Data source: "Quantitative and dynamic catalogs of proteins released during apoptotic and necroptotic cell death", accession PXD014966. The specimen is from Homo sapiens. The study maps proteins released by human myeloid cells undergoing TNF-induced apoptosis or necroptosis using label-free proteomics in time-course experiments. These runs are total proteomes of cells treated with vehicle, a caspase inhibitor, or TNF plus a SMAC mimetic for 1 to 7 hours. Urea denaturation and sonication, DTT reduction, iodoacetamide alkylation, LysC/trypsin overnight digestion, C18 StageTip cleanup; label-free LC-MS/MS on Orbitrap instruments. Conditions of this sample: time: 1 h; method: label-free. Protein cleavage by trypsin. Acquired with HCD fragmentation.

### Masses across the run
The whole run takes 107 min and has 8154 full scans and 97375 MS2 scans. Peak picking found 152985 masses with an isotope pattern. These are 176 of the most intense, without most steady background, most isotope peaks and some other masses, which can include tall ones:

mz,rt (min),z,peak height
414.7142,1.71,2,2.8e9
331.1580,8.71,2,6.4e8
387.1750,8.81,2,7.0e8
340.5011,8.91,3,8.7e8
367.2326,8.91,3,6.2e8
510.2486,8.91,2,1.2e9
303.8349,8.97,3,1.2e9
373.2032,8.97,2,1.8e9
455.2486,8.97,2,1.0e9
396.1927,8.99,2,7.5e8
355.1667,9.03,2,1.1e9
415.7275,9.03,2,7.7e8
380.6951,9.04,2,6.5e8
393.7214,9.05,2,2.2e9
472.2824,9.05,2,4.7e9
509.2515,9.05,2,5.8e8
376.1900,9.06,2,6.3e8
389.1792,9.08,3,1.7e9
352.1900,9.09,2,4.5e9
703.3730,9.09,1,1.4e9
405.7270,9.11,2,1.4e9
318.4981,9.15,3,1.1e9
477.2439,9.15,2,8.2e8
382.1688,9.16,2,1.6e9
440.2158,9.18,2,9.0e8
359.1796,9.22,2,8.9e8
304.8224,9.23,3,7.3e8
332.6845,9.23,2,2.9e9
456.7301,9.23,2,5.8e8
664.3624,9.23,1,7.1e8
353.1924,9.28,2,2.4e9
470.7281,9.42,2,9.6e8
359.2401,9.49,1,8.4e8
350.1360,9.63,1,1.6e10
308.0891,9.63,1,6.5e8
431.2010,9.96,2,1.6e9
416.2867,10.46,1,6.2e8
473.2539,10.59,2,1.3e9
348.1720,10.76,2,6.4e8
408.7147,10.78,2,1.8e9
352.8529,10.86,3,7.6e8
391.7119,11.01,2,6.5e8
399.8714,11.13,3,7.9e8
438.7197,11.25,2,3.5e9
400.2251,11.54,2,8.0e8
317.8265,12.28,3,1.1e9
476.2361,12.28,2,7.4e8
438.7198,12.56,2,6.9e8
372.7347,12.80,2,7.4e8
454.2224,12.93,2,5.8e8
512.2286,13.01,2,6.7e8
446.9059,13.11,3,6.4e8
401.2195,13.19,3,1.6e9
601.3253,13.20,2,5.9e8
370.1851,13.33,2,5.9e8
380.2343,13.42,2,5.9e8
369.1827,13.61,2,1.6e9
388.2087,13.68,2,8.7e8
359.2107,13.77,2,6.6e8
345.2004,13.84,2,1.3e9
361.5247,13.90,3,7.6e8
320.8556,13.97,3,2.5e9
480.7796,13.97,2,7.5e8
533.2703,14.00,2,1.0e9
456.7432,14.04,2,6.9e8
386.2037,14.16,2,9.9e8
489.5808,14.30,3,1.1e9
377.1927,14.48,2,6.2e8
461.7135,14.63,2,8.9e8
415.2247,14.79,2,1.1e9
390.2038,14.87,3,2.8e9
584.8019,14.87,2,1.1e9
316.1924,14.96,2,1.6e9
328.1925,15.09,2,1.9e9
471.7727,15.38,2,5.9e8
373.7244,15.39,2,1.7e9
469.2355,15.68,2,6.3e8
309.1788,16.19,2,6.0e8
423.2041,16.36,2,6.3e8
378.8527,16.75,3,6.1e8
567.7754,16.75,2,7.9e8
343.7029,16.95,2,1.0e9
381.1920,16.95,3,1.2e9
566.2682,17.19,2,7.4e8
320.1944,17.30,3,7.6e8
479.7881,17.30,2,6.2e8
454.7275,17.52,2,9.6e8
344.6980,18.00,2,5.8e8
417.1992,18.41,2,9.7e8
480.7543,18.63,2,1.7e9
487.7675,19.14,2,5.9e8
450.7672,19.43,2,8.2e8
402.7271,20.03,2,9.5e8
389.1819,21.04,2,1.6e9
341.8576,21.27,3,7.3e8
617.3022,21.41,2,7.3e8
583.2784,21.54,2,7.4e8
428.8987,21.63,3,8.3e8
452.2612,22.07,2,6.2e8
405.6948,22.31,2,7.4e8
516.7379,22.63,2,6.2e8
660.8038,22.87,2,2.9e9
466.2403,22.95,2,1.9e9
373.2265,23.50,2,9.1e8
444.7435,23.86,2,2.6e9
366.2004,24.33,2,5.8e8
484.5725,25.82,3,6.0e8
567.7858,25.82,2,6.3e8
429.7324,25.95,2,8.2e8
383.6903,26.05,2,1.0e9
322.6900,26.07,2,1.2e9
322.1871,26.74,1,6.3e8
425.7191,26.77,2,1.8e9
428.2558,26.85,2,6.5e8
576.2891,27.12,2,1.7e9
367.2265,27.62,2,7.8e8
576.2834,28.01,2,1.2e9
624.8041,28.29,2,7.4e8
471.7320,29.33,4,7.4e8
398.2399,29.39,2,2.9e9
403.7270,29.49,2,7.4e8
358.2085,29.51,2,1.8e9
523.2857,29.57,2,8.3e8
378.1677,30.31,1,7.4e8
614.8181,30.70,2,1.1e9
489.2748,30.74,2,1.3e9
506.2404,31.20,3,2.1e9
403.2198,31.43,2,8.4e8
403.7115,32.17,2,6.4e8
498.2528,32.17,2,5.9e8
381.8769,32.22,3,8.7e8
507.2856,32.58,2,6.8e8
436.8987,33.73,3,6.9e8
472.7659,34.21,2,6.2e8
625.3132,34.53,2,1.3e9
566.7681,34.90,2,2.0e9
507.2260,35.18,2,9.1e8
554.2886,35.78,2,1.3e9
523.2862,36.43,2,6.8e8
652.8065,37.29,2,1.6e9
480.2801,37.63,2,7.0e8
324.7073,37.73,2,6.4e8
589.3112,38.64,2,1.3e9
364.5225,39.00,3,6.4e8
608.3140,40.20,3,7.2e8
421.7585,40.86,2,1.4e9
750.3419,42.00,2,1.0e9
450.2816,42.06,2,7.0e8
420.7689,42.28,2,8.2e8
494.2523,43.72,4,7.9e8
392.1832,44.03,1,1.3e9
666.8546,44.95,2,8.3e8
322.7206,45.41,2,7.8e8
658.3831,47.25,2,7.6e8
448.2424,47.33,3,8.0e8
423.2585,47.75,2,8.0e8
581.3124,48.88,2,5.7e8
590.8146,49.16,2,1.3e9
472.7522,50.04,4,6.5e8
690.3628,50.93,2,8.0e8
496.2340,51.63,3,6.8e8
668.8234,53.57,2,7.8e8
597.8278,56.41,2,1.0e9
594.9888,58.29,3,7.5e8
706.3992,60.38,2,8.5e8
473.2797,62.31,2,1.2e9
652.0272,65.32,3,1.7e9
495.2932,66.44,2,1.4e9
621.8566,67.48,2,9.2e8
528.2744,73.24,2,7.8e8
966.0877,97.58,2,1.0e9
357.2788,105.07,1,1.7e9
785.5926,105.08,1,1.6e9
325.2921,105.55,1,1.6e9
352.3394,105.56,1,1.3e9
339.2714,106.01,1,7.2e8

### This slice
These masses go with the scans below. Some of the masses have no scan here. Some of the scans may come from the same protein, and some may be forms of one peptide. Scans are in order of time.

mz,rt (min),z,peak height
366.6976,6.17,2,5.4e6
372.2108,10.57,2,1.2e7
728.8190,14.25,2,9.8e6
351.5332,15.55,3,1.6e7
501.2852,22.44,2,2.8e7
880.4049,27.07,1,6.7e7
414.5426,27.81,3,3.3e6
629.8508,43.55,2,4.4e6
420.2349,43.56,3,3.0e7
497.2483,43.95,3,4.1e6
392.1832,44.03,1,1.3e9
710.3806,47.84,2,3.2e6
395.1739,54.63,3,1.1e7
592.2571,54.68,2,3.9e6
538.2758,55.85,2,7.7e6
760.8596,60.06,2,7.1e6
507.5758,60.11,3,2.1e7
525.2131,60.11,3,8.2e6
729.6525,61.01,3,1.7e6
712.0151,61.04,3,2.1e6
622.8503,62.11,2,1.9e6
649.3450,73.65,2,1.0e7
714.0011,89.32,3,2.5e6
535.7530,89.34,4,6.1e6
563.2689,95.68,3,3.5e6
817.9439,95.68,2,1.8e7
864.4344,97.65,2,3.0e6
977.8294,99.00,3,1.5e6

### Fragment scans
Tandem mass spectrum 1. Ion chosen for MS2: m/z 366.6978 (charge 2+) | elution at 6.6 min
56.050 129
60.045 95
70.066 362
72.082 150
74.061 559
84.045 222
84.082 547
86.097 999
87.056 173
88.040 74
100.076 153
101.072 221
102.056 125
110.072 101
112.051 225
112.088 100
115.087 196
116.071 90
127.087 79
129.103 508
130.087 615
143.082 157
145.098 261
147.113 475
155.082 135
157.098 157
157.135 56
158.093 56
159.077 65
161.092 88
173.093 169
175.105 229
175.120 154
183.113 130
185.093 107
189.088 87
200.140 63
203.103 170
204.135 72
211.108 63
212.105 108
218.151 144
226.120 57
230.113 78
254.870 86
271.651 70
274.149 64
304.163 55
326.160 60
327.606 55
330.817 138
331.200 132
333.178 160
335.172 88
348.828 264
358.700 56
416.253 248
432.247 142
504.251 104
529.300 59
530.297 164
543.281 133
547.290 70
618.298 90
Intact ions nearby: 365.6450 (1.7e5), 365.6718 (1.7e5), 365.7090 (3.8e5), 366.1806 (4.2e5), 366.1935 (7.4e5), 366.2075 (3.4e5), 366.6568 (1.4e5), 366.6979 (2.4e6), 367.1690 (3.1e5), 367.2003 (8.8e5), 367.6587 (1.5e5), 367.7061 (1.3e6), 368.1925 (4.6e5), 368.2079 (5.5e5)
Sequences that fit: {"TTNPTAK": "95%"}
Interpreted peaks: 70.066 (imm. P), 74.061 (a1), 84.082 (imm. K-NH3), 87.056 (imm. N), 129.103 (y1-H2O), 130.087 (y1-NH3), 147.113 (y1), 185.093 (b2-H2O), 200.140 (y2-H2O), 203.103 (b2), 218.151 (y2), 416.253 (y4), 530.297 (y5)

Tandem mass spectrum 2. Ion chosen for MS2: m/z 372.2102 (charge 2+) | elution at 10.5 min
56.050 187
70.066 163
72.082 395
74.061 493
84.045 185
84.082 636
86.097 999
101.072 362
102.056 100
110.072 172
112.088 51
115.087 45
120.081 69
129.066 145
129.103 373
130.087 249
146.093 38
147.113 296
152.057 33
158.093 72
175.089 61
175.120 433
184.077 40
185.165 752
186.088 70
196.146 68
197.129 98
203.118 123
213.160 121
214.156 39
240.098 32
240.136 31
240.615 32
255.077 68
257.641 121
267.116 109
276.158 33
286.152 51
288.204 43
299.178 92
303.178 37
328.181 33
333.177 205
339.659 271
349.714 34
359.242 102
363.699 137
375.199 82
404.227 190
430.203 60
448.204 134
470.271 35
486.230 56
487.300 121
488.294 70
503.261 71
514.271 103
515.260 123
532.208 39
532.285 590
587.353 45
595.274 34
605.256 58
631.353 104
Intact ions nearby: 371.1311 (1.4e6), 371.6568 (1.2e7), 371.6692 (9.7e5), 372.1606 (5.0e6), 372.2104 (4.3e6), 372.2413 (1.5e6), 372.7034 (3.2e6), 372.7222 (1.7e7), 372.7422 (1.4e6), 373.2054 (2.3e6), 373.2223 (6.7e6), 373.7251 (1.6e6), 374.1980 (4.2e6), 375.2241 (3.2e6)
Sequences that fit: {"AGQQALR": "99%"}
Interpreted peaks: 84.045 (imm. Q-NH3), 86.097 (imm. L/I), 101.072 (a2), 112.088 (imm. R-NH3), 129.066 (b2), 158.093 (y1-NH3), 175.120 (y1), 240.098 (b3-NH3), 288.204 (y2), 328.181 (y6-NH3 2+), 359.242 (y3), 363.699 (parent-NH3 2+), 470.271 (y4-NH3), 487.300 (y4)

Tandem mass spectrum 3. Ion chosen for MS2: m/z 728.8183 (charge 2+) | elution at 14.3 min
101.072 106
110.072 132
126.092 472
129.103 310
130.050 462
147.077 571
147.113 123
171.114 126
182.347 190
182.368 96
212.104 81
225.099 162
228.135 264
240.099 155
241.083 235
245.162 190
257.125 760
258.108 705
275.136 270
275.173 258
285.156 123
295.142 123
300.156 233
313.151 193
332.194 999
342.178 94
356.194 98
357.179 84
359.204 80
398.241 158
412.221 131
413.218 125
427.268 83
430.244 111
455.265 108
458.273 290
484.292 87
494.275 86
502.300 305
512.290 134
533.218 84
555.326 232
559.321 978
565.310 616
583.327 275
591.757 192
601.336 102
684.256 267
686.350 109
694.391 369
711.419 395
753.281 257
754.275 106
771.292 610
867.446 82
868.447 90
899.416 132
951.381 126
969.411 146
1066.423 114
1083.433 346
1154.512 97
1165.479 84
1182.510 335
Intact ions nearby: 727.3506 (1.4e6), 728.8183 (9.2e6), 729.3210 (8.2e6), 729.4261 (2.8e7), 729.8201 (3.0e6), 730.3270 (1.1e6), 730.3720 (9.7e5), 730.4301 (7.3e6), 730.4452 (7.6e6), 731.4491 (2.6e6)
Sequences that fit: {"HSTENDSPTNVQQ": "99%"}
Interpreted peaks: 101.072 (imm. Q), 110.072 (imm. H), 130.050 (y1-NH3), 147.077 (y1), 225.099 (b2), 257.125 (y2-H2O), 258.108 (y2-NH3), 275.136 (y2), 295.142 (int(PTN-H2O)), 313.151 (int(PTN)), 342.178 (int(NVQ)), 356.194 (y3-H2O), 357.179 (y3-NH3), 412.221 (int(PTNV)), 533.218 (b10-H2O 2+), 591.757 (b11 2+), 684.256 (b6), 686.350 (y6), 753.281 (b7-H2O), 771.292 (b7), 951.381 (b9-H2O), 1083.433 (b10), 1154.512 (a11), 1165.479 (b11-NH3), 1182.510 (b11)

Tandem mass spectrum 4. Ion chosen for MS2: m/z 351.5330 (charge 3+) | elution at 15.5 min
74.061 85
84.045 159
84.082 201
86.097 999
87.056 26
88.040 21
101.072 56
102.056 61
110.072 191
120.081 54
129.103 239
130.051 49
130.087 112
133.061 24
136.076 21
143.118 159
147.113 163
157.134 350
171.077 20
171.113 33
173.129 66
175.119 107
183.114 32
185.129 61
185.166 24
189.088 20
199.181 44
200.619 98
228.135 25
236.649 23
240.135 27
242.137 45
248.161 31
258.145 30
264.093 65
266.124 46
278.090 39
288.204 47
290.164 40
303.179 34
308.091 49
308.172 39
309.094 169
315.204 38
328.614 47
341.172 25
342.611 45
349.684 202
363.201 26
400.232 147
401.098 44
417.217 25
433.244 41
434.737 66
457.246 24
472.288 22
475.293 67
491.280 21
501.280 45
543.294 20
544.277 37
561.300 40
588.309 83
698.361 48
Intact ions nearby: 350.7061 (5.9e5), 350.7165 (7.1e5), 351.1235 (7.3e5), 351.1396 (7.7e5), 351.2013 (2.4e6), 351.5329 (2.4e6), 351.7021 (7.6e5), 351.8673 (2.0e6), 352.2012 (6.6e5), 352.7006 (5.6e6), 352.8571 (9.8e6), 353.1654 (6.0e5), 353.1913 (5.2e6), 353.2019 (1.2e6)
Sequences that fit: {"ALGIHQTGQK": "99%"}
Interpreted peaks: 74.061 (y1 2+), 84.045 (imm. Q-NH3), 84.082 (imm. K-NH3), 86.097 (imm. L/I), 101.072 (imm. Q), 110.072 (imm. H), 129.103 (y1-H2O), 130.087 (y1-NH3), 143.118 (int(LG-CO)), 147.113 (y1), 157.134 (a2), 171.113 (int(LG)), 185.129 (b2), 258.145 (y2-NH3), 266.124 (int(HQ)), 308.172 (int(GIH)), 341.172 (y6-NH3 2+), 349.684 (y6 2+), 433.244 (y4), 434.737 (y8 2+), 491.280 (y9 2+), 543.294 (y5-H2O), 544.277 (y5-NH3), 561.300 (y5), 698.361 (y6)

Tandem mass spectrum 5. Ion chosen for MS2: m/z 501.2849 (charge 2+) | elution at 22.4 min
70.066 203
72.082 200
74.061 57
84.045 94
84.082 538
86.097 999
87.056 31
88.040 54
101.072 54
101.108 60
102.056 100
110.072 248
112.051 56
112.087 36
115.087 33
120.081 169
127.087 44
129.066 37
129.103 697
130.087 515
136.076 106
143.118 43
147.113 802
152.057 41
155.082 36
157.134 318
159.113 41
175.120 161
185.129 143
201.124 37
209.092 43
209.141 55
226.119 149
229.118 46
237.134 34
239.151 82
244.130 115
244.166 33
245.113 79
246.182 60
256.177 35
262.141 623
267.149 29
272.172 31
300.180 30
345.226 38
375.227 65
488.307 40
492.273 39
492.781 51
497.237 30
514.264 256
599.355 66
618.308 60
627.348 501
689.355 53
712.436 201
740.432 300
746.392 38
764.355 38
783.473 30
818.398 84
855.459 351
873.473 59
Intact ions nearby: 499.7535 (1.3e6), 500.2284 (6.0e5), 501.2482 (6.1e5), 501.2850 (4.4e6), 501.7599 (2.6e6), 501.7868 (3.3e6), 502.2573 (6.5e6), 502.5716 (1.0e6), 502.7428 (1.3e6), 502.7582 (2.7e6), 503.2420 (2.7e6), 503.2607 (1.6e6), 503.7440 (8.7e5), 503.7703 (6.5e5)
Sequences that fit: {"VREELIDK": "75%"}
Interpreted peaks: 72.082 (imm. V), 84.045 (imm. E-H2O), 84.082 (imm. K-NH3), 86.097 (imm. L/I), 88.040 (imm. D), 101.108 (imm. K), 102.056 (imm. E), 112.087 (imm. R-NH3), 129.103 (y1-H2O), 130.087 (y1-NH3), 147.113 (y1), 201.124 (int(ID-CO)), 229.118 (int(ID)), 239.151 (b2-NH3), 244.130 (y2-H2O), 245.113 (y2-NH3), 256.177 (b2), 262.141 (y2), 375.227 (y3), 488.307 (y4), 497.237 (b4-NH3), 514.264 (b4), 599.355 (a5), 627.348 (b5), 712.436 (a6), 740.432 (b6), 746.392 (y6), 855.459 (b7)

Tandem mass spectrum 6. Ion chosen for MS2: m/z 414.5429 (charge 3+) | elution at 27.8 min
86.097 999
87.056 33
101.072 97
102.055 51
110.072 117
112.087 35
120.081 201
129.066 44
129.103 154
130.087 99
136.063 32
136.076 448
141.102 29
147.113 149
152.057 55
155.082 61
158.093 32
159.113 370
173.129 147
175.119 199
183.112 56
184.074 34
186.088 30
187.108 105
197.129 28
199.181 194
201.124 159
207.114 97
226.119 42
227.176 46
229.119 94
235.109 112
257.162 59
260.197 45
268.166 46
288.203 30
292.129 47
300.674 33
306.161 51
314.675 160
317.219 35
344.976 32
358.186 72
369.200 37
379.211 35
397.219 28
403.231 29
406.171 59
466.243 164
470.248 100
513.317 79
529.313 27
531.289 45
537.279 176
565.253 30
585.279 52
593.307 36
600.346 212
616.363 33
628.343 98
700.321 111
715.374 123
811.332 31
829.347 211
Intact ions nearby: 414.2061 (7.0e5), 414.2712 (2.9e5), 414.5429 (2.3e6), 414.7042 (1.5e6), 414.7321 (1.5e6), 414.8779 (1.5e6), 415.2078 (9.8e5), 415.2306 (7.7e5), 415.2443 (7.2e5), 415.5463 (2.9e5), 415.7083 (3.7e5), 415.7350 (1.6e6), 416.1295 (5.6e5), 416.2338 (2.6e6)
Sequences that fit: {"ILSVEDDTGHR": "85%"}
Interpreted peaks: 86.097 (imm. L/I), 102.055 (imm. E), 110.072 (imm. H), 112.087 (imm. R-NH3), 158.093 (y1-NH3), 175.119 (y1), 199.181 (a2), 227.176 (b2), 369.200 (y3), 406.171 (y7-H2O 2+), 470.248 (y4), 585.279 (y5), 811.332 (y7-H2O), 829.347 (y7)

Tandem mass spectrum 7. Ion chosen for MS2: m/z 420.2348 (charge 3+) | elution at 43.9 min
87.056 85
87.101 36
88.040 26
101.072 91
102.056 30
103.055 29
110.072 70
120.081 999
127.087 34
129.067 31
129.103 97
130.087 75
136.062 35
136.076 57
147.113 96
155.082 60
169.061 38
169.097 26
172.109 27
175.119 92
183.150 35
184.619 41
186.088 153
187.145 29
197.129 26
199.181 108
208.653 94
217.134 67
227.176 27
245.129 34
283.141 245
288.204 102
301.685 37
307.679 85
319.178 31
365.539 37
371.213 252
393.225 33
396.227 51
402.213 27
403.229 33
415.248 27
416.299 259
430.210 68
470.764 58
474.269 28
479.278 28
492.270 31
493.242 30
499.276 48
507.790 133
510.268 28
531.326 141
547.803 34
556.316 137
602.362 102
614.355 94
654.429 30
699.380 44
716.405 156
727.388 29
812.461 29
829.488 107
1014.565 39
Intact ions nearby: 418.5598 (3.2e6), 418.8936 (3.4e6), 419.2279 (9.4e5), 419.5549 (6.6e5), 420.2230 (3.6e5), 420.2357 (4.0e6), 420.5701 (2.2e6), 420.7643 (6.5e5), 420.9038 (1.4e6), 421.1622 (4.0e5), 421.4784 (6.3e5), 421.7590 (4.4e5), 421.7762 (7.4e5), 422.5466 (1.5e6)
Sequences that fit: {"FPGQLNADLRK": "99%"}
Interpreted peaks: 87.056 (imm. N), 88.040 (imm. D), 101.072 (imm. Q), 120.081 (imm. F), 127.087 (int(PG-CO)), 129.103 (y1-H2O), 130.087 (y1-NH3), 147.113 (y1), 155.082 (int(PG)), 186.088 (int(GQ)), 208.653 (y3 2+), 217.134 (a2), 245.129 (b2), 283.141 (int(PGQ)), 301.685 (y5 2+), 371.213 (y10 3+), 396.227 (int(PGQL)), 402.213 (a4), 415.248 (y7 2+), 416.299 (y3), 430.210 (b4), 470.764 (y8-NH3 2+), 479.278 (y8 2+), 499.276 (y9-NH3 2+), 507.790 (y9 2+), 510.268 (int(PGQLN)), 531.326 (y4), 547.803 (y10-NH3 2+), 556.316 (y10 2+), 602.362 (y5), 699.380 (y6-NH3), 716.405 (y6), 812.461 (y7-NH3), 829.488 (y7), 1014.565 (y9)

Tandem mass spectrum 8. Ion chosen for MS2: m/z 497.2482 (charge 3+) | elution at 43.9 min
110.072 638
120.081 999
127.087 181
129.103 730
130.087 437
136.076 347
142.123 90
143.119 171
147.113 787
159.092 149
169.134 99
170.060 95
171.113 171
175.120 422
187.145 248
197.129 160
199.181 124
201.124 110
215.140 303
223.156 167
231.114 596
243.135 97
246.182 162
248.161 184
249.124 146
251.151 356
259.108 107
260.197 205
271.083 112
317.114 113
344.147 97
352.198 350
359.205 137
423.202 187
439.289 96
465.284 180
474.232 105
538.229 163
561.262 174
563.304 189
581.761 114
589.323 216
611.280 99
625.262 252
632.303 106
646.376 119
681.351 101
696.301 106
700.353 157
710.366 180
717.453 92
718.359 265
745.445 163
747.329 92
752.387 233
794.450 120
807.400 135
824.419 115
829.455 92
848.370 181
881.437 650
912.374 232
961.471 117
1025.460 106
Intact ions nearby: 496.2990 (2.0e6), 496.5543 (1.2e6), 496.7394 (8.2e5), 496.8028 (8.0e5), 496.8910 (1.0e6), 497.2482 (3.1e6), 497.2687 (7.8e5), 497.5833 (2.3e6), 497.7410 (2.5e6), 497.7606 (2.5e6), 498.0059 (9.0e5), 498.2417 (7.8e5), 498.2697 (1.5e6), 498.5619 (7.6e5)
Sequences that fit: {"ITLHITDASDM(+15.99)TR": "99%"}
Interpreted peaks: 110.072 (imm. H), 175.120 (y1), 187.145 (a2), 197.129 (b2-H2O), 215.140 (b2), 352.198 (int(TLH)), 359.205 (y3-CH4SO), 423.202 (y3), 465.284 (b4), 474.232 (y4-CH4SO), 538.229 (y4), 561.262 (y5-CH4SO), 581.761 (y10 2+), 625.262 (y5), 632.303 (y6-CH4SO), 696.301 (y6), 747.329 (y7-CH4SO), 794.450 (b7), 912.374 (y8), 1025.460 (y9)

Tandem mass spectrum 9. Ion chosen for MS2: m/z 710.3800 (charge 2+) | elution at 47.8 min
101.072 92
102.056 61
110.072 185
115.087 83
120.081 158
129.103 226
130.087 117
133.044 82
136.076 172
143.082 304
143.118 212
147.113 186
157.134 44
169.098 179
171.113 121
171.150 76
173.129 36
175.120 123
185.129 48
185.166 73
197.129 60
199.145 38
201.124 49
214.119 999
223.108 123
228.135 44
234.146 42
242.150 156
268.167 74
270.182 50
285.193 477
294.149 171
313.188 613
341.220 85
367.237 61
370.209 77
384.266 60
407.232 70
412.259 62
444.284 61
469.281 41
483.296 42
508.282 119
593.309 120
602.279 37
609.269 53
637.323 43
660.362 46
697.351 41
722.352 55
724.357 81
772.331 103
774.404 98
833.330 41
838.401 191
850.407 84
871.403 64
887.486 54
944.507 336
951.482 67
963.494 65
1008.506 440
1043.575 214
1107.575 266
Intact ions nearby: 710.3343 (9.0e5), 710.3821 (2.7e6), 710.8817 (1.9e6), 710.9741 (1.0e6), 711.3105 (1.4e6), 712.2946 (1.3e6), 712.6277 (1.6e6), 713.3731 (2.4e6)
Sequences that fit: {"AAAVVGINSETIM(+15.99)K": "99%"}
Interpreted peaks: 102.056 (imm. E), 115.087 (a2), 129.103 (y1-H2O), 130.087 (y1-NH3), 143.082 (b2), 143.118 (int(AV-CO)), 147.113 (y1), 171.113 (int(AV)), 171.150 (int(VV-CO)), 199.145 (int(VV)), 214.119 (b3), 228.135 (int(IN)), 242.150 (int(AAV)), 270.182 (int(AVV)), 285.193 (a4), 294.149 (y2), 313.188 (b4), 341.220 (int(AAVV)), 407.232 (y3), 412.259 (b5), 444.284 (y4-CH4SO), 469.281 (b6), 508.282 (y4), 637.323 (y5), 660.362 (y6-CH4SO), 724.357 (y6), 774.404 (y7-CH4SO), 838.401 (y7), 887.486 (y8-CH4SO), 944.507 (y9-CH4SO), 951.482 (y8), 1008.506 (y9), 1043.575 (y10-CH4SO), 1107.575 (y10)

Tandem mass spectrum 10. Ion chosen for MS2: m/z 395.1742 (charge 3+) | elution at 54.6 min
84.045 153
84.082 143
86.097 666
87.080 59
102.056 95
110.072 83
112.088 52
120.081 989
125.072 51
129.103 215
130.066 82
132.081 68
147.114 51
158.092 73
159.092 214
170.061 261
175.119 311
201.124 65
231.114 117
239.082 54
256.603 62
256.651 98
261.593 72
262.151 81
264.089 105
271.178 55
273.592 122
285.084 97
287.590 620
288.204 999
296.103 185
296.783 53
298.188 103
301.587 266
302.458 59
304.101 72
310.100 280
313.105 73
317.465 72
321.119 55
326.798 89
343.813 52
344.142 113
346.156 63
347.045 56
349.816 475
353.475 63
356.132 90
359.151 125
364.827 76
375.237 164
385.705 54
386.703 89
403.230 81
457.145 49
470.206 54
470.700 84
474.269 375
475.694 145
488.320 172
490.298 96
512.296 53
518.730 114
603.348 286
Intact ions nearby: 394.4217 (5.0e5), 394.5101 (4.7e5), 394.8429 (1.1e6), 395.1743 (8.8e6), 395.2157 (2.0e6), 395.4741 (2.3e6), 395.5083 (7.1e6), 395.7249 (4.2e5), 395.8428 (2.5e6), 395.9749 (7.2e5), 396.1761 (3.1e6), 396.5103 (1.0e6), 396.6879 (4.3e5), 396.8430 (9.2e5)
Sequences that fit: {"FPGQLNADLR plus an iron(III) ion in place of three protons (+52.911 Da), site not determined": "90%"}
Interpreted peaks: 84.045 (imm. Q-NH3), 86.097 (imm. L/I), 112.088 (imm. R-NH3), 120.081 (imm. F), 158.092 (y1-NH3), 175.119 (y1), 264.089 (y4 2+), 271.178 (y2-NH3), 288.204 (y2), 321.119 (y5 2+), 518.730 (y9 2+)

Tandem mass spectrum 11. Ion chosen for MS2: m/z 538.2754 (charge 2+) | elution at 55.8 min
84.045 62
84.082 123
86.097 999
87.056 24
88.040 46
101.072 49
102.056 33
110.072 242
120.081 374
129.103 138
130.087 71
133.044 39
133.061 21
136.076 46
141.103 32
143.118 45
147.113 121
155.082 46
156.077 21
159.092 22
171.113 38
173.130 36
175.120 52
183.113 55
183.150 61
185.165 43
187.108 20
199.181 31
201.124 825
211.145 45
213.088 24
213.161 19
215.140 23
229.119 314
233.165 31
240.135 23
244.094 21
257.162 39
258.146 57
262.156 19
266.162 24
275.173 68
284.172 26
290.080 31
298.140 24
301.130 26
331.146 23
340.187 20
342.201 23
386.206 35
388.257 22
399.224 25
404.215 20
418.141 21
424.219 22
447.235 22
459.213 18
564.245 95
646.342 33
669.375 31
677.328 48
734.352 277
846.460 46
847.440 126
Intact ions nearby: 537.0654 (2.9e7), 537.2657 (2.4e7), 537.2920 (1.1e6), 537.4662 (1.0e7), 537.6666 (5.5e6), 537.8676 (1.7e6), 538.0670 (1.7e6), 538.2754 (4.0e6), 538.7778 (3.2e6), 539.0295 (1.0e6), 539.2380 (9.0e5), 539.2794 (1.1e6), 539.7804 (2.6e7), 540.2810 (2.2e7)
Sequences that fit: {"DLLGLC(+57.02)EQK": "99%"}
Interpreted peaks: 84.045 (imm. E-H2O), 84.082 (imm. K-NH3), 86.097 (imm. L/I), 88.040 (a1), 101.072 (imm. Q), 102.056 (imm. E), 129.103 (y1-H2O), 130.087 (y1-NH3), 133.044 (imm. C(cam)), 143.118 (int(LG-CO)), 147.113 (y1), 171.113 (int(LG)), 201.124 (a2), 229.119 (b2), 257.162 (y2-H2O), 258.146 (y2-NH3), 275.173 (y2), 290.080 (int(C(+57.02)E)), 331.146 (int(GLC(+57.02))), 342.201 (b3), 386.206 (y3-H2O), 399.224 (b4), 404.215 (y3), 418.141 (int(C(+57.02)EQ)), 424.219 (y7 2+), 564.245 (y4), 677.328 (y5), 734.352 (y6), 847.440 (y7)

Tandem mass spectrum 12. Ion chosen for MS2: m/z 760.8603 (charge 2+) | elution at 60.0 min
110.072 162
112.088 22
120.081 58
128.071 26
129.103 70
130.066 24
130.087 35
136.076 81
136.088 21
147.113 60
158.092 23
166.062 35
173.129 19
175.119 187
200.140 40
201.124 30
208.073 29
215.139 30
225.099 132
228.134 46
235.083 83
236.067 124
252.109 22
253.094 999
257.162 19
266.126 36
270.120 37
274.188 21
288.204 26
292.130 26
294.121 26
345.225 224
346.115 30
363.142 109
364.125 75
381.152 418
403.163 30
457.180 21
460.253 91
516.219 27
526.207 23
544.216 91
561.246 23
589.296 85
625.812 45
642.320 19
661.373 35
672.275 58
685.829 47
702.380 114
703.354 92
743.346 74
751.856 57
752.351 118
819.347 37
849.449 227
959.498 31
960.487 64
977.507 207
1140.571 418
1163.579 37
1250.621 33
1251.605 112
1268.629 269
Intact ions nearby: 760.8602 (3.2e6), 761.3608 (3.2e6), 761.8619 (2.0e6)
Sequences that fit: {"DHQYQFLEDAVR": "99%"}
Interpreted peaks: 110.072 (imm. H), 112.088 (imm. R-NH3), 120.081 (imm. F), 136.076 (imm. Y), 158.092 (y1-NH3), 175.119 (y1), 225.099 (a2), 235.083 (b2-H2O), 253.094 (b2), 257.162 (y2-NH3), 266.126 (int(HQ)), 274.188 (y2), 292.130 (int(QY)), 345.225 (y3), 363.142 (b3-H2O), 364.125 (b3-NH3), 381.152 (b3), 460.253 (y4), 516.219 (a4), 526.207 (b4-H2O), 544.216 (b4), 589.296 (y5), 625.812 (y10-H2O 2+), 672.275 (b5), 702.380 (y6), 703.354 (y11 2+), 751.856 (parent-H2O 2+), 752.351 (parent-NH3 2+), 819.347 (b6), 849.449 (y7), 959.498 (y8-H2O), 960.487 (y8-NH3), 977.507 (y8), 1140.571 (y9), 1250.621 (y10-H2O), 1251.605 (y10-NH3), 1268.629 (y10)

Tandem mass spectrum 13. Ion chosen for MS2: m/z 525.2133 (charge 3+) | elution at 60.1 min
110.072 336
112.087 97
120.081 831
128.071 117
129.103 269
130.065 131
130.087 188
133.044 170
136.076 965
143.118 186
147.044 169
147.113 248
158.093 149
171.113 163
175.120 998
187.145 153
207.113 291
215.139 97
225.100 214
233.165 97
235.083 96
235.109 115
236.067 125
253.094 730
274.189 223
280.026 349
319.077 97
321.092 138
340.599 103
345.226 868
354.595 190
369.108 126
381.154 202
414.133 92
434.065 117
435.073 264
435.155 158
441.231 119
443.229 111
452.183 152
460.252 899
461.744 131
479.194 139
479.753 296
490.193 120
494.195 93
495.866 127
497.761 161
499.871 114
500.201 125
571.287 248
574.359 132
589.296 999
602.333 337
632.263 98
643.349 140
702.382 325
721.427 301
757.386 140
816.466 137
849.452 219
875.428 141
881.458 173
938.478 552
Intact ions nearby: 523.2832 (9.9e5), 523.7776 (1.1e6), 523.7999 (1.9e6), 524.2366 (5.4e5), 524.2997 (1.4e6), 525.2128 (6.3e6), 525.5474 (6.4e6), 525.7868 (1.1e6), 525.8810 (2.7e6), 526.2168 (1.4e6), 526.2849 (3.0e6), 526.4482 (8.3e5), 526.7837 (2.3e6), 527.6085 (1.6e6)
Compared with scan 12, this peptide measures about 52.91 Da heavier. Shared peaks include that scan's y1, y2, y3, y4, y5, y6 and y7. Shifted by that mass: scan 12's b3 to 434.065.
Sequences that fit: {"DHQYQFLEDAVR, carrying an iron(III) ion in place of three protons (+52.911 Da) at an undetermined site": "90%"}
Interpreted peaks: 110.072 (imm. H), 112.087 (imm. R-NH3), 120.081 (imm. F), 136.076 (imm. Y), 143.118 (int(AV-CO)), 158.093 (y1-NH3), 171.113 (int(AV)), 175.120 (y1), 274.189 (y2), 345.226 (y3), 434.065 (b3), 443.229 (y4-NH3), 460.252 (y4), 571.287 (y5-H2O), 589.296 (y5), 702.382 (y6), 849.452 (y7)

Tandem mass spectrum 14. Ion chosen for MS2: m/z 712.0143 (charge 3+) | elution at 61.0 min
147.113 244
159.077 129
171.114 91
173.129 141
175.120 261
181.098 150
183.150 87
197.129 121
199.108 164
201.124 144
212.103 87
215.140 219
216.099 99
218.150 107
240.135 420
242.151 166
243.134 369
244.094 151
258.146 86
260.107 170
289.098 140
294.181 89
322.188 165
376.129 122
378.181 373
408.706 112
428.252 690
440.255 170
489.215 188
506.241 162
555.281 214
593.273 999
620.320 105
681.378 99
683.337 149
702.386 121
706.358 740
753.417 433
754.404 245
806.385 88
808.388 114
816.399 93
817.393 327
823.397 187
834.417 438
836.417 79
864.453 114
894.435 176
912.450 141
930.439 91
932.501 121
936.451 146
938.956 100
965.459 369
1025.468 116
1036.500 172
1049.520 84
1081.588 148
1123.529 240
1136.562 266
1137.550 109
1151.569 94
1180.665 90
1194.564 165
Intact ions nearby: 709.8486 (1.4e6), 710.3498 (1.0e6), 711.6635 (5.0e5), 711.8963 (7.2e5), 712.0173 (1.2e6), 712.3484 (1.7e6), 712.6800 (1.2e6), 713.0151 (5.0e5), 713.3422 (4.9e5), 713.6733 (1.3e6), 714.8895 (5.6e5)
Sequences that fit: {"ASVPTIQDQASAMQLSQC(+57.02)AK": "99%"}
Interpreted peaks: 147.113 (y1), 159.077 (b2), 171.114 (int(PT-CO)), 181.098 (int(PT-H2O)), 197.129 (int(VP)), 199.108 (int(PT)), 201.124 (y2-NH3), 215.140 (int(TI)), 216.099 (int(SQ)), 218.150 (y2), 240.135 (b3-H2O), 242.151 (int(IQ)), 244.094 (int(QD)), 258.146 (b3), 260.107 (int(MQ)), 289.098 (int(QC(+57.02))), 376.129 (int(SQC(+57.02))), 378.181 (y3), 408.706 (y7-H2O 2+), 440.255 (int(PTIQ)), 489.215 (y4-NH3), 506.241 (y4), 555.281 (int(PTIQD)), 593.273 (y5), 683.337 (int(PTIQDQ)), 706.358 (y6), 816.399 (y7-H2O), 817.393 (y7-NH3), 834.417 (y7), 930.439 (y17-NH3 2+), 938.956 (y17 2+), 965.459 (y8), 1036.500 (y9), 1123.529 (y10), 1151.569 (b12-H2O), 1194.564 (y11)

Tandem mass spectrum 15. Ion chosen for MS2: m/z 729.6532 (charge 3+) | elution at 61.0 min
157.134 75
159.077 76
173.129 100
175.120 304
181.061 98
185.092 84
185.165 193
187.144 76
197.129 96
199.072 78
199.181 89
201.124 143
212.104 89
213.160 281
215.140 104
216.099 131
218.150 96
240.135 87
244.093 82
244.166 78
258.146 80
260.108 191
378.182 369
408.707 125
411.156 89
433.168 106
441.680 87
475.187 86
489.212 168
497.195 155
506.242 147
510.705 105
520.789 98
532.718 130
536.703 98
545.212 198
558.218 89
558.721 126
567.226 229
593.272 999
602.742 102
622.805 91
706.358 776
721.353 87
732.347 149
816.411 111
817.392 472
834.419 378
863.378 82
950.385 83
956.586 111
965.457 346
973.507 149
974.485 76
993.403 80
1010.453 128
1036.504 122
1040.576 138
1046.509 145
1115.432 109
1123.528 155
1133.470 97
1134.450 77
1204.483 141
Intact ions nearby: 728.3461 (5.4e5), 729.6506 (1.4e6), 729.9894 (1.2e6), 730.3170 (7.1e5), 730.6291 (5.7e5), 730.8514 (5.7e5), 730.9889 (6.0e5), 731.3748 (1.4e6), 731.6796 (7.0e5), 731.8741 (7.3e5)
Against scan 14, this peptide measures about 52.92 Da heavier. Shared peaks include that scan's y3, y4, y5, y6, y7, y8, y9 and y10.
Sequences that fit: {"ASVPTIQDQASAMQLSQC(+57.02)AK and an iron(III) ion in place of three protons (+52.911 Da), position not fixed by the fragments": "90%"}
Interpreted peaks: 159.077 (b2), 187.144 (int(TI-CO)), 197.129 (int(VP)), 201.124 (y2-NH3), 215.140 (int(TI)), 216.099 (int(SQ)), 218.150 (y2), 240.135 (b3-H2O), 258.146 (b3), 260.108 (int(MQ)), 378.182 (y3), 408.707 (y7-H2O 2+), 489.212 (y4-NH3), 506.242 (y4), 593.272 (y5), 706.358 (y6), 816.411 (y7-H2O), 817.392 (y7-NH3), 834.419 (y7), 965.457 (y8), 993.403 (b9), 1036.504 (y9), 1123.528 (y10), 1204.483 (b12-H2O)

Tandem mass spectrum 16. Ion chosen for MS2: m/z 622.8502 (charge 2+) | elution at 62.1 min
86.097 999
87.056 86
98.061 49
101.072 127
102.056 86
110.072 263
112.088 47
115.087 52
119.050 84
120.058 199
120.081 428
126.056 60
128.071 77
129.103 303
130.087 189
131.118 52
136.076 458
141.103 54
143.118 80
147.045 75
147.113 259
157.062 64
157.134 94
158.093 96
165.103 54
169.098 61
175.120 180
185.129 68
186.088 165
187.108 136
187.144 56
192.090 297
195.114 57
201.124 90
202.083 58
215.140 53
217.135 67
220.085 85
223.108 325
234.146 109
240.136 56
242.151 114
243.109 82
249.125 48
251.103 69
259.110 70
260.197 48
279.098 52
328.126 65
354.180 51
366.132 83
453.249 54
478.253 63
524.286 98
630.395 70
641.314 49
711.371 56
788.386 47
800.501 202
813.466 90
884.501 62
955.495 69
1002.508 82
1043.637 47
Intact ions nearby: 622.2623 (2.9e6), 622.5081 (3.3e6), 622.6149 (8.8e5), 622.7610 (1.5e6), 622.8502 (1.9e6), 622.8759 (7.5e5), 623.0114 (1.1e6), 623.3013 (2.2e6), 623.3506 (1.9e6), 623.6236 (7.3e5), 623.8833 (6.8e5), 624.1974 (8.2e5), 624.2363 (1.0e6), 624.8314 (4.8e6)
Sequences that fit: {"(+57.02)-GSSGVGLTAAVLR": "35%"}
Interpreted peaks: 86.097 (imm. L/I), 87.056 (a1), 112.088 (imm. R-NH3), 158.093 (y1-NH3), 175.120 (y1), 202.083 (b2), 242.151 (int(AAV)), 328.126 (b4-H2O), 630.395 (y6), 800.501 (y8)

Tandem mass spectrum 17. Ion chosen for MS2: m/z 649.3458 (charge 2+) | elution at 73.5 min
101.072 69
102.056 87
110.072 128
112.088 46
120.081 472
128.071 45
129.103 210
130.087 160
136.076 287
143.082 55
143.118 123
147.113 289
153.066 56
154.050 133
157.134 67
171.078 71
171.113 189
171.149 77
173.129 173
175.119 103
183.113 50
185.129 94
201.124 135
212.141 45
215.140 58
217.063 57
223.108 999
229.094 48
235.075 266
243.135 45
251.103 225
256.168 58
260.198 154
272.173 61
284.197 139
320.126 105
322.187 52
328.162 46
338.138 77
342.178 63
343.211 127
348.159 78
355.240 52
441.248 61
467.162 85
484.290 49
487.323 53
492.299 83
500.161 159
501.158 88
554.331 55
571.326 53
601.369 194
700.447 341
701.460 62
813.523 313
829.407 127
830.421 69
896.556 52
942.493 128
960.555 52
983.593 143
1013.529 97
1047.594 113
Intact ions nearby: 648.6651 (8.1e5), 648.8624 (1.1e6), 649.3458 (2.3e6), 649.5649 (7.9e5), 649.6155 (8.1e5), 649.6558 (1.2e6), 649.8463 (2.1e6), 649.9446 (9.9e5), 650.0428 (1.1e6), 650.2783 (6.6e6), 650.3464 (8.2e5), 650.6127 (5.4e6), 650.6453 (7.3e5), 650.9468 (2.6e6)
Sequences that fit: {"SYSM(+15.99)IVNNLLK": "99%"}
Interpreted peaks: 129.103 (y1-H2O), 130.087 (y1-NH3), 136.076 (imm. Y), 147.113 (y1), 217.063 (int(SM(+15.99)-H2O)), 223.108 (a2), 229.094 (int(NN)), 235.075 (int(SM(+15.99))), 251.103 (b2), 260.198 (y2), 320.126 (b3-H2O), 328.162 (int(VNN)), 338.138 (b3), 342.178 (int(NNL)), 348.159 (int(SM(+15.99)I)), 441.248 (int(IVNN)), 467.162 (b4-H2O), 487.323 (y4), 601.369 (y5), 700.447 (y6), 813.523 (y7), 896.556 (y8-CH4SO), 960.555 (y8), 983.593 (y9-CH4SO), 1047.594 (y9)

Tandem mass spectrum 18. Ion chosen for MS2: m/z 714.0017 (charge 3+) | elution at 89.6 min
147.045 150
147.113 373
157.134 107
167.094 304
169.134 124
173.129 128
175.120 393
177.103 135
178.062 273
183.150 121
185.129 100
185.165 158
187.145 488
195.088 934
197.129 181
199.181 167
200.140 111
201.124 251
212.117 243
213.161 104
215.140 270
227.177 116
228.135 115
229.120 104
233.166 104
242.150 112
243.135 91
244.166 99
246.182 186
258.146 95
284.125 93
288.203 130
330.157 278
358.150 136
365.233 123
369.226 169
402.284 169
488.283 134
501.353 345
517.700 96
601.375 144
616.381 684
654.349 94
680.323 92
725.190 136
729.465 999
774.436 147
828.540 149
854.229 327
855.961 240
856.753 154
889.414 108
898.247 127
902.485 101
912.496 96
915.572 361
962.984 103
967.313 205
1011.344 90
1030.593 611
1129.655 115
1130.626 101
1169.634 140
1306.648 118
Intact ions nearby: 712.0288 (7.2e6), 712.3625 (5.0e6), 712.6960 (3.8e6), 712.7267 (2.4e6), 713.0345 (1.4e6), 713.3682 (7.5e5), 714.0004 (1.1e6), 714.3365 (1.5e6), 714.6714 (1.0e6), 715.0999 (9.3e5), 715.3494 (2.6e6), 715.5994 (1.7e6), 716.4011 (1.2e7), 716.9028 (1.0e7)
Sequences that fit: {"GHYTEGAELVDSVLDVVRK and an iron(III) ion in place of three protons (+52.911 Da), position not fixed by the fragments": "90%"}
Interpreted peaks: 147.113 (y1), 167.094 (a2), 185.165 (int(LV-CO)), 195.088 (b2), 201.124 (int(LD-CO)), 213.161 (int(LV)), 215.140 (int(EL-CO)), 229.120 (int(LD)), 243.135 (int(EL)), 330.157 (a3), 358.150 (b3), 365.233 (y6 2+), 402.284 (y3), 501.353 (y4), 616.381 (y5), 729.465 (y6), 828.540 (y7), 898.247 (b8), 915.572 (y8), 1011.344 (b9), 1030.593 (y9), 1129.655 (y10)

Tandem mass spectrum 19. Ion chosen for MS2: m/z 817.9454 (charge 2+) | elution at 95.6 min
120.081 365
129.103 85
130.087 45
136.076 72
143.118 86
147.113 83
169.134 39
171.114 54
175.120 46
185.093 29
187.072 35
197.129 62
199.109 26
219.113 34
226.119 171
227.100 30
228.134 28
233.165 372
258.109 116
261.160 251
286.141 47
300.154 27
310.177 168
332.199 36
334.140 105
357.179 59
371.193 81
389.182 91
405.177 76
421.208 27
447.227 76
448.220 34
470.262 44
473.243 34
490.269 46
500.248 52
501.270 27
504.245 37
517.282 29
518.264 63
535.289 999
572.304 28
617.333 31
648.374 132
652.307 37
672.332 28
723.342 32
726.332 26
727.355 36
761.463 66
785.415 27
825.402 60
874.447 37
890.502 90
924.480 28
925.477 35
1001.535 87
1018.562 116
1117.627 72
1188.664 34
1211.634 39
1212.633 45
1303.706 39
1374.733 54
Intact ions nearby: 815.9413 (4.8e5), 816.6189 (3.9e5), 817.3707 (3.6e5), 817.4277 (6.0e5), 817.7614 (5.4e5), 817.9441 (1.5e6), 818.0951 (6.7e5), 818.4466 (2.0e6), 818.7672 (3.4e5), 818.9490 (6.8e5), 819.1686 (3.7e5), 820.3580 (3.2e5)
Sequences that fit: {"LFADAVQELLPQYK": "99%"}
Interpreted peaks: 120.081 (imm. F), 129.103 (y1-H2O), 130.087 (y1-NH3), 136.076 (imm. Y), 143.118 (int(AV-CO)), 147.113 (y1), 171.114 (int(AV)), 187.072 (int(AD)), 219.113 (int(FA)), 226.119 (int(PQ)), 228.134 (int(VQ)), 233.165 (a2), 258.109 (int(QE)), 261.160 (b2), 286.141 (int(DAV)), 310.177 (y2), 332.199 (b3), 334.140 (int(FAD)), 357.179 (int(VQE)), 371.193 (int(QEL)), 389.182 (int(PQY)), 405.177 (int(FADA)), 421.208 (y3-NH3), 447.227 (b4), 470.262 (int(VQEL)), 490.269 (a5), 500.248 (b5-H2O), 501.270 (y8-NH3 2+), 517.282 (y4-H2O), 518.264 (b5), 535.289 (y4), 617.333 (b6), 648.374 (y5), 761.463 (y6), 874.447 (b8), 890.502 (y7), 1001.535 (y8-NH3), 1018.562 (y8), 1117.627 (y9), 1188.664 (y10), 1303.706 (y11), 1374.733 (y12)
Likely co-fragmented peptide: VPAEGLEEVLTTPETVLTGHTEK/3 at m/z 817.43, with 197.129 (b2), 672.332 (y6), 785.415 (y7), 825.402 (b8), 1211.634 (y11)

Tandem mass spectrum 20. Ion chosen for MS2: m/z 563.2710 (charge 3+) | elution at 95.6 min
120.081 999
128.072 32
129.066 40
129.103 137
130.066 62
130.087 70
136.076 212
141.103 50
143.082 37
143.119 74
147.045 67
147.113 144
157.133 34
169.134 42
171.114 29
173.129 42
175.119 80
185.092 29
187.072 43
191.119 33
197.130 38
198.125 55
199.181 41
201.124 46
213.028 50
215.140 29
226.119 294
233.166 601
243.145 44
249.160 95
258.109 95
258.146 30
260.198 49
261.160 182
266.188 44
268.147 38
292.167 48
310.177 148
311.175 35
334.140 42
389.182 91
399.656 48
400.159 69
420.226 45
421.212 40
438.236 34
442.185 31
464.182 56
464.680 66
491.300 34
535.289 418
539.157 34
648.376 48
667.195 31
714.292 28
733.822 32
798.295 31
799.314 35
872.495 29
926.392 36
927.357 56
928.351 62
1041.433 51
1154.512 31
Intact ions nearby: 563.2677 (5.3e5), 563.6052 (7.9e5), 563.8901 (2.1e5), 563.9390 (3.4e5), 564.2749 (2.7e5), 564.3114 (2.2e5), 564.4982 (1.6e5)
Compared with scan 19, this peptide measures about 52.91 Da heavier. Shared peaks include that scan's b2, y1, y2, y4 and y5. Moved by the same mass: that scan's b8 to 927.357.
Sequences that fit: {"LFADAVQELLPQYK plus an iron(III) ion in place of three protons (+52.911 Da), site not determined": "90%"}
Interpreted peaks: 120.081 (imm. F), 129.103 (y1-H2O), 130.087 (y1-NH3), 136.076 (imm. Y), 143.119 (int(AV-CO)), 147.113 (y1), 171.114 (int(AV)), 198.125 (int(PQ-CO)), 226.119 (int(PQ)), 233.166 (a2), 243.145 (b2-H2O), 258.109 (int(QE)), 261.160 (b2), 268.147 (y4 2+), 292.167 (y2-H2O), 310.177 (y2), 389.182 (int(PQY)), 420.226 (y3-H2O), 421.212 (y3-NH3), 438.236 (y3), 535.289 (y4), 648.376 (y5), 798.295 (b7), 872.495 (y7-H2O), 927.357 (b8)

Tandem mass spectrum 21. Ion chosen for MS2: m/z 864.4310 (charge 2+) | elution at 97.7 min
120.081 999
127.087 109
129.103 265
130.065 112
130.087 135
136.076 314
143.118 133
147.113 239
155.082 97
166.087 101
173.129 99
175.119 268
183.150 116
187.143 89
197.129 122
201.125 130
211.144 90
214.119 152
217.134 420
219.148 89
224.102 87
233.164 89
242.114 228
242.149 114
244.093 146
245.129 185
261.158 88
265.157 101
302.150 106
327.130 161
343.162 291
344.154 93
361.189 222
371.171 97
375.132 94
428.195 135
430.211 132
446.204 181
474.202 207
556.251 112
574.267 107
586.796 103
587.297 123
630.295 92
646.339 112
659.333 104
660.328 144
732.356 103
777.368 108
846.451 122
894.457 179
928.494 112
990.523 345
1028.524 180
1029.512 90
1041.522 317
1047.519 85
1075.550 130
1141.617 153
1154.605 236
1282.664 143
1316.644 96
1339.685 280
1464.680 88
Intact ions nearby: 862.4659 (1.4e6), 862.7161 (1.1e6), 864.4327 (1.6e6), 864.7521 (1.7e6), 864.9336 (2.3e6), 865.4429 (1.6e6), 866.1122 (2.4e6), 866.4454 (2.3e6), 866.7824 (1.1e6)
Sequences that fit: {"SGPFGQIFRPDNFVF": "99%"}
Interpreted peaks: 120.081 (imm. F), 166.087 (y1), 214.119 (a3), 224.102 (b3-H2O), 242.114 (b3), 265.157 (y2), 302.150 (int(GPF)), 327.130 (int(PDN)), 361.189 (int(NFV)), 371.171 (b4-H2O), 428.195 (b5-H2O), 430.211 (int(PFGQ)), 446.204 (b5), 474.202 (int(PDNF)), 556.251 (b6-H2O), 574.267 (b6), 732.356 (b13 2+), 894.457 (y7), 990.523 (b9), 1041.522 (y8), 1154.605 (y9), 1282.664 (y10), 1316.644 (b12), 1339.685 (y11)

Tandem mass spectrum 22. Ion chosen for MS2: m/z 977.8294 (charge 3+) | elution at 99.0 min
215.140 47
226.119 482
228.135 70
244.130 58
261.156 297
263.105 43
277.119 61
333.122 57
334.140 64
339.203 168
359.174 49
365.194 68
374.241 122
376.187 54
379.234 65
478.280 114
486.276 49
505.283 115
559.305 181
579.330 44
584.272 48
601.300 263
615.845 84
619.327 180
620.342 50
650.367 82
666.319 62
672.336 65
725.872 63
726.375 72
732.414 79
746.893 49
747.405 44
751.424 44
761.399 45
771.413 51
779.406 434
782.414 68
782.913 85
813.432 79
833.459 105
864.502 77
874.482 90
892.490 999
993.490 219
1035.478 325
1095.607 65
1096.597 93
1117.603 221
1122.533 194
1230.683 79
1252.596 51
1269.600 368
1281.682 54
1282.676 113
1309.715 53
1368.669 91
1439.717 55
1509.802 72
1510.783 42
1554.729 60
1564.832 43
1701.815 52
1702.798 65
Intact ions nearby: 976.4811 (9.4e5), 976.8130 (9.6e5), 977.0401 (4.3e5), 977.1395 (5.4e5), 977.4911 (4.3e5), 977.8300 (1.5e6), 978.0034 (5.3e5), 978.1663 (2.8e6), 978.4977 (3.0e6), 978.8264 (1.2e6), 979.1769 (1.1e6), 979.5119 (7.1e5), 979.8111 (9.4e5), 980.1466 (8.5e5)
Sequences that fit: {"LGGHITAEIPQIFDAVFEC(+57.02)TLNMINK": "99%"}
Interpreted peaks: 215.140 (int(IT)), 226.119 (int(PQ)), 228.135 (b3), 244.130 (y2-NH3), 261.156 (y2), 263.105 (int(FD)), 277.119 (int(FE)), 334.140 (int(FDA)), 339.203 (int(IPQ)), 359.174 (int(LNM)), 365.194 (b4), 374.241 (y3), 376.187 (int(IFD)), 478.280 (b5), 486.276 (b10-H2O 2+), 505.283 (y4), 559.305 (b11 2+), 579.330 (b6), 601.300 (int(PQIFD)), 615.845 (b12 2+), 619.327 (y5), 650.367 (b7), 672.336 (int(PQIFDA)), 732.414 (y6), 746.893 (b14 2+), 761.399 (b8-H2O), 779.406 (b8), 782.414 (b15 2+), 782.913 (b15 2+ isotope), 833.459 (y7), 864.502 (a9), 874.482 (b9-H2O), 892.490 (b9), 993.490 (y8), 1117.603 (b11), 1122.533 (y9), 1230.683 (b12), 1269.600 (y10), 1368.669 (y11), 1439.717 (y12), 1554.729 (y13), 1701.815 (y14)

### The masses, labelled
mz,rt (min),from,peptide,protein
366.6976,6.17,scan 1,TTNPTAK,TLN1
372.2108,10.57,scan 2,AGQQALR,GCN1
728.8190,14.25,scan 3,HSTENDSPTNVQQ,FNTA
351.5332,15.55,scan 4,ALGIHQTGQK,QRICH1
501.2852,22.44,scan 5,VREELIDK (uncertain),"IARS1, if the peptide is right"
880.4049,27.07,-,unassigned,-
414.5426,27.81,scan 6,ILSVEDDTGHR,GCN1
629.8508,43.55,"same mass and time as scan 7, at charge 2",FPGQLNADLRK,TUBB (or a close relative)
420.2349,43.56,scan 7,FPGQLNADLRK,TUBB (or a close relative)
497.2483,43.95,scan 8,ITLHITDASDM(+15.99)TR,ZPR1
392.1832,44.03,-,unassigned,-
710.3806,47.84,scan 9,AAAVVGINSETIM(+15.99)K,MTHFD2
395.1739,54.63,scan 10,FPGQLNADLR with an iron(III) ion in place of three protons (+52.911 Da) (unlocalised),TUBB (or a close relative)
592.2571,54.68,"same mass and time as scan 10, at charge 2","FPGQLNADLR, carrying an iron(III) ion in place of three protons (+52.911 Da) at an undetermined site",TUBB (or a close relative)
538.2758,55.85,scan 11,DLLGLC(+57.02)EQK,XPO1
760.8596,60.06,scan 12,DHQYQFLEDAVR,TRIM28
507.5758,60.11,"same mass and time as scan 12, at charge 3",DHQYQFLEDAVR,TRIM28
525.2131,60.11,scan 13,"DHQYQFLEDAVR, carrying an iron(III) ion in place of three protons (+52.911 Da) at an undetermined site",TRIM28
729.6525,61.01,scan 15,ASVPTIQDQASAMQLSQC(+57.02)AK + an iron(III) ion in place of three protons (+52.911 Da) (site open),TLN1
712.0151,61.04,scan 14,ASVPTIQDQASAMQLSQC(+57.02)AK,TLN1
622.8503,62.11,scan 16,(+57.02)-GSSGVGLTAAVLR (only a guess),"MCM7, if the peptide is right"
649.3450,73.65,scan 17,SYSM(+15.99)IVNNLLK,CACYBP
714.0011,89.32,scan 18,"GHYTEGAELVDSVLDVVRK, carrying an iron(III) ion in place of three protons (+52.911 Da) at an undetermined site",TUBB (or a close relative)
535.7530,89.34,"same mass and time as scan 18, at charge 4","GHYTEGAELVDSVLDVVRK and an iron(III) ion in place of three protons (+52.911 Da), position not fixed by the fragments",TUBB (or a close relative)
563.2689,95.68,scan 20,"LFADAVQELLPQYK and an iron(III) ion in place of three protons (+52.911 Da), position not fixed by the fragments",MCM7
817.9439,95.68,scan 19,LFADAVQELLPQYK,MCM7
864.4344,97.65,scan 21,SGPFGQIFRPDNFVF,TUBB (or a close relative)
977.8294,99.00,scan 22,LGGHITAEIPQIFDAVFEC(+57.02)TLNMINK,XPO1

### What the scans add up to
- Scans 1, 14 and 15: 2 peptides of Talin-1 (TLN1, Q9Y490). These scans cover residues 1006-1025 and 1516-1522 of its 2541 residues.
- Scans 2 and 6: 2 peptides of Stalled ribosome sensor GCN1 (GCN1, Q92616). These scans cover residues 1557-1563 and 2140-2150 of its 2671 residues.
- Scans 7, 10, 18 and 21: 4 peptides of Tubulin beta chain (TUBB, P07437). These scans cover residues 78-92, 104-122 and 242-252 of its 444 residues. Each could also come from a close relative.
- Scans 11 and 22: 2 peptides of Exportin-1 (XPO1, O14980). These scans cover residues 523-531 and 811-836 of its 1071 residues.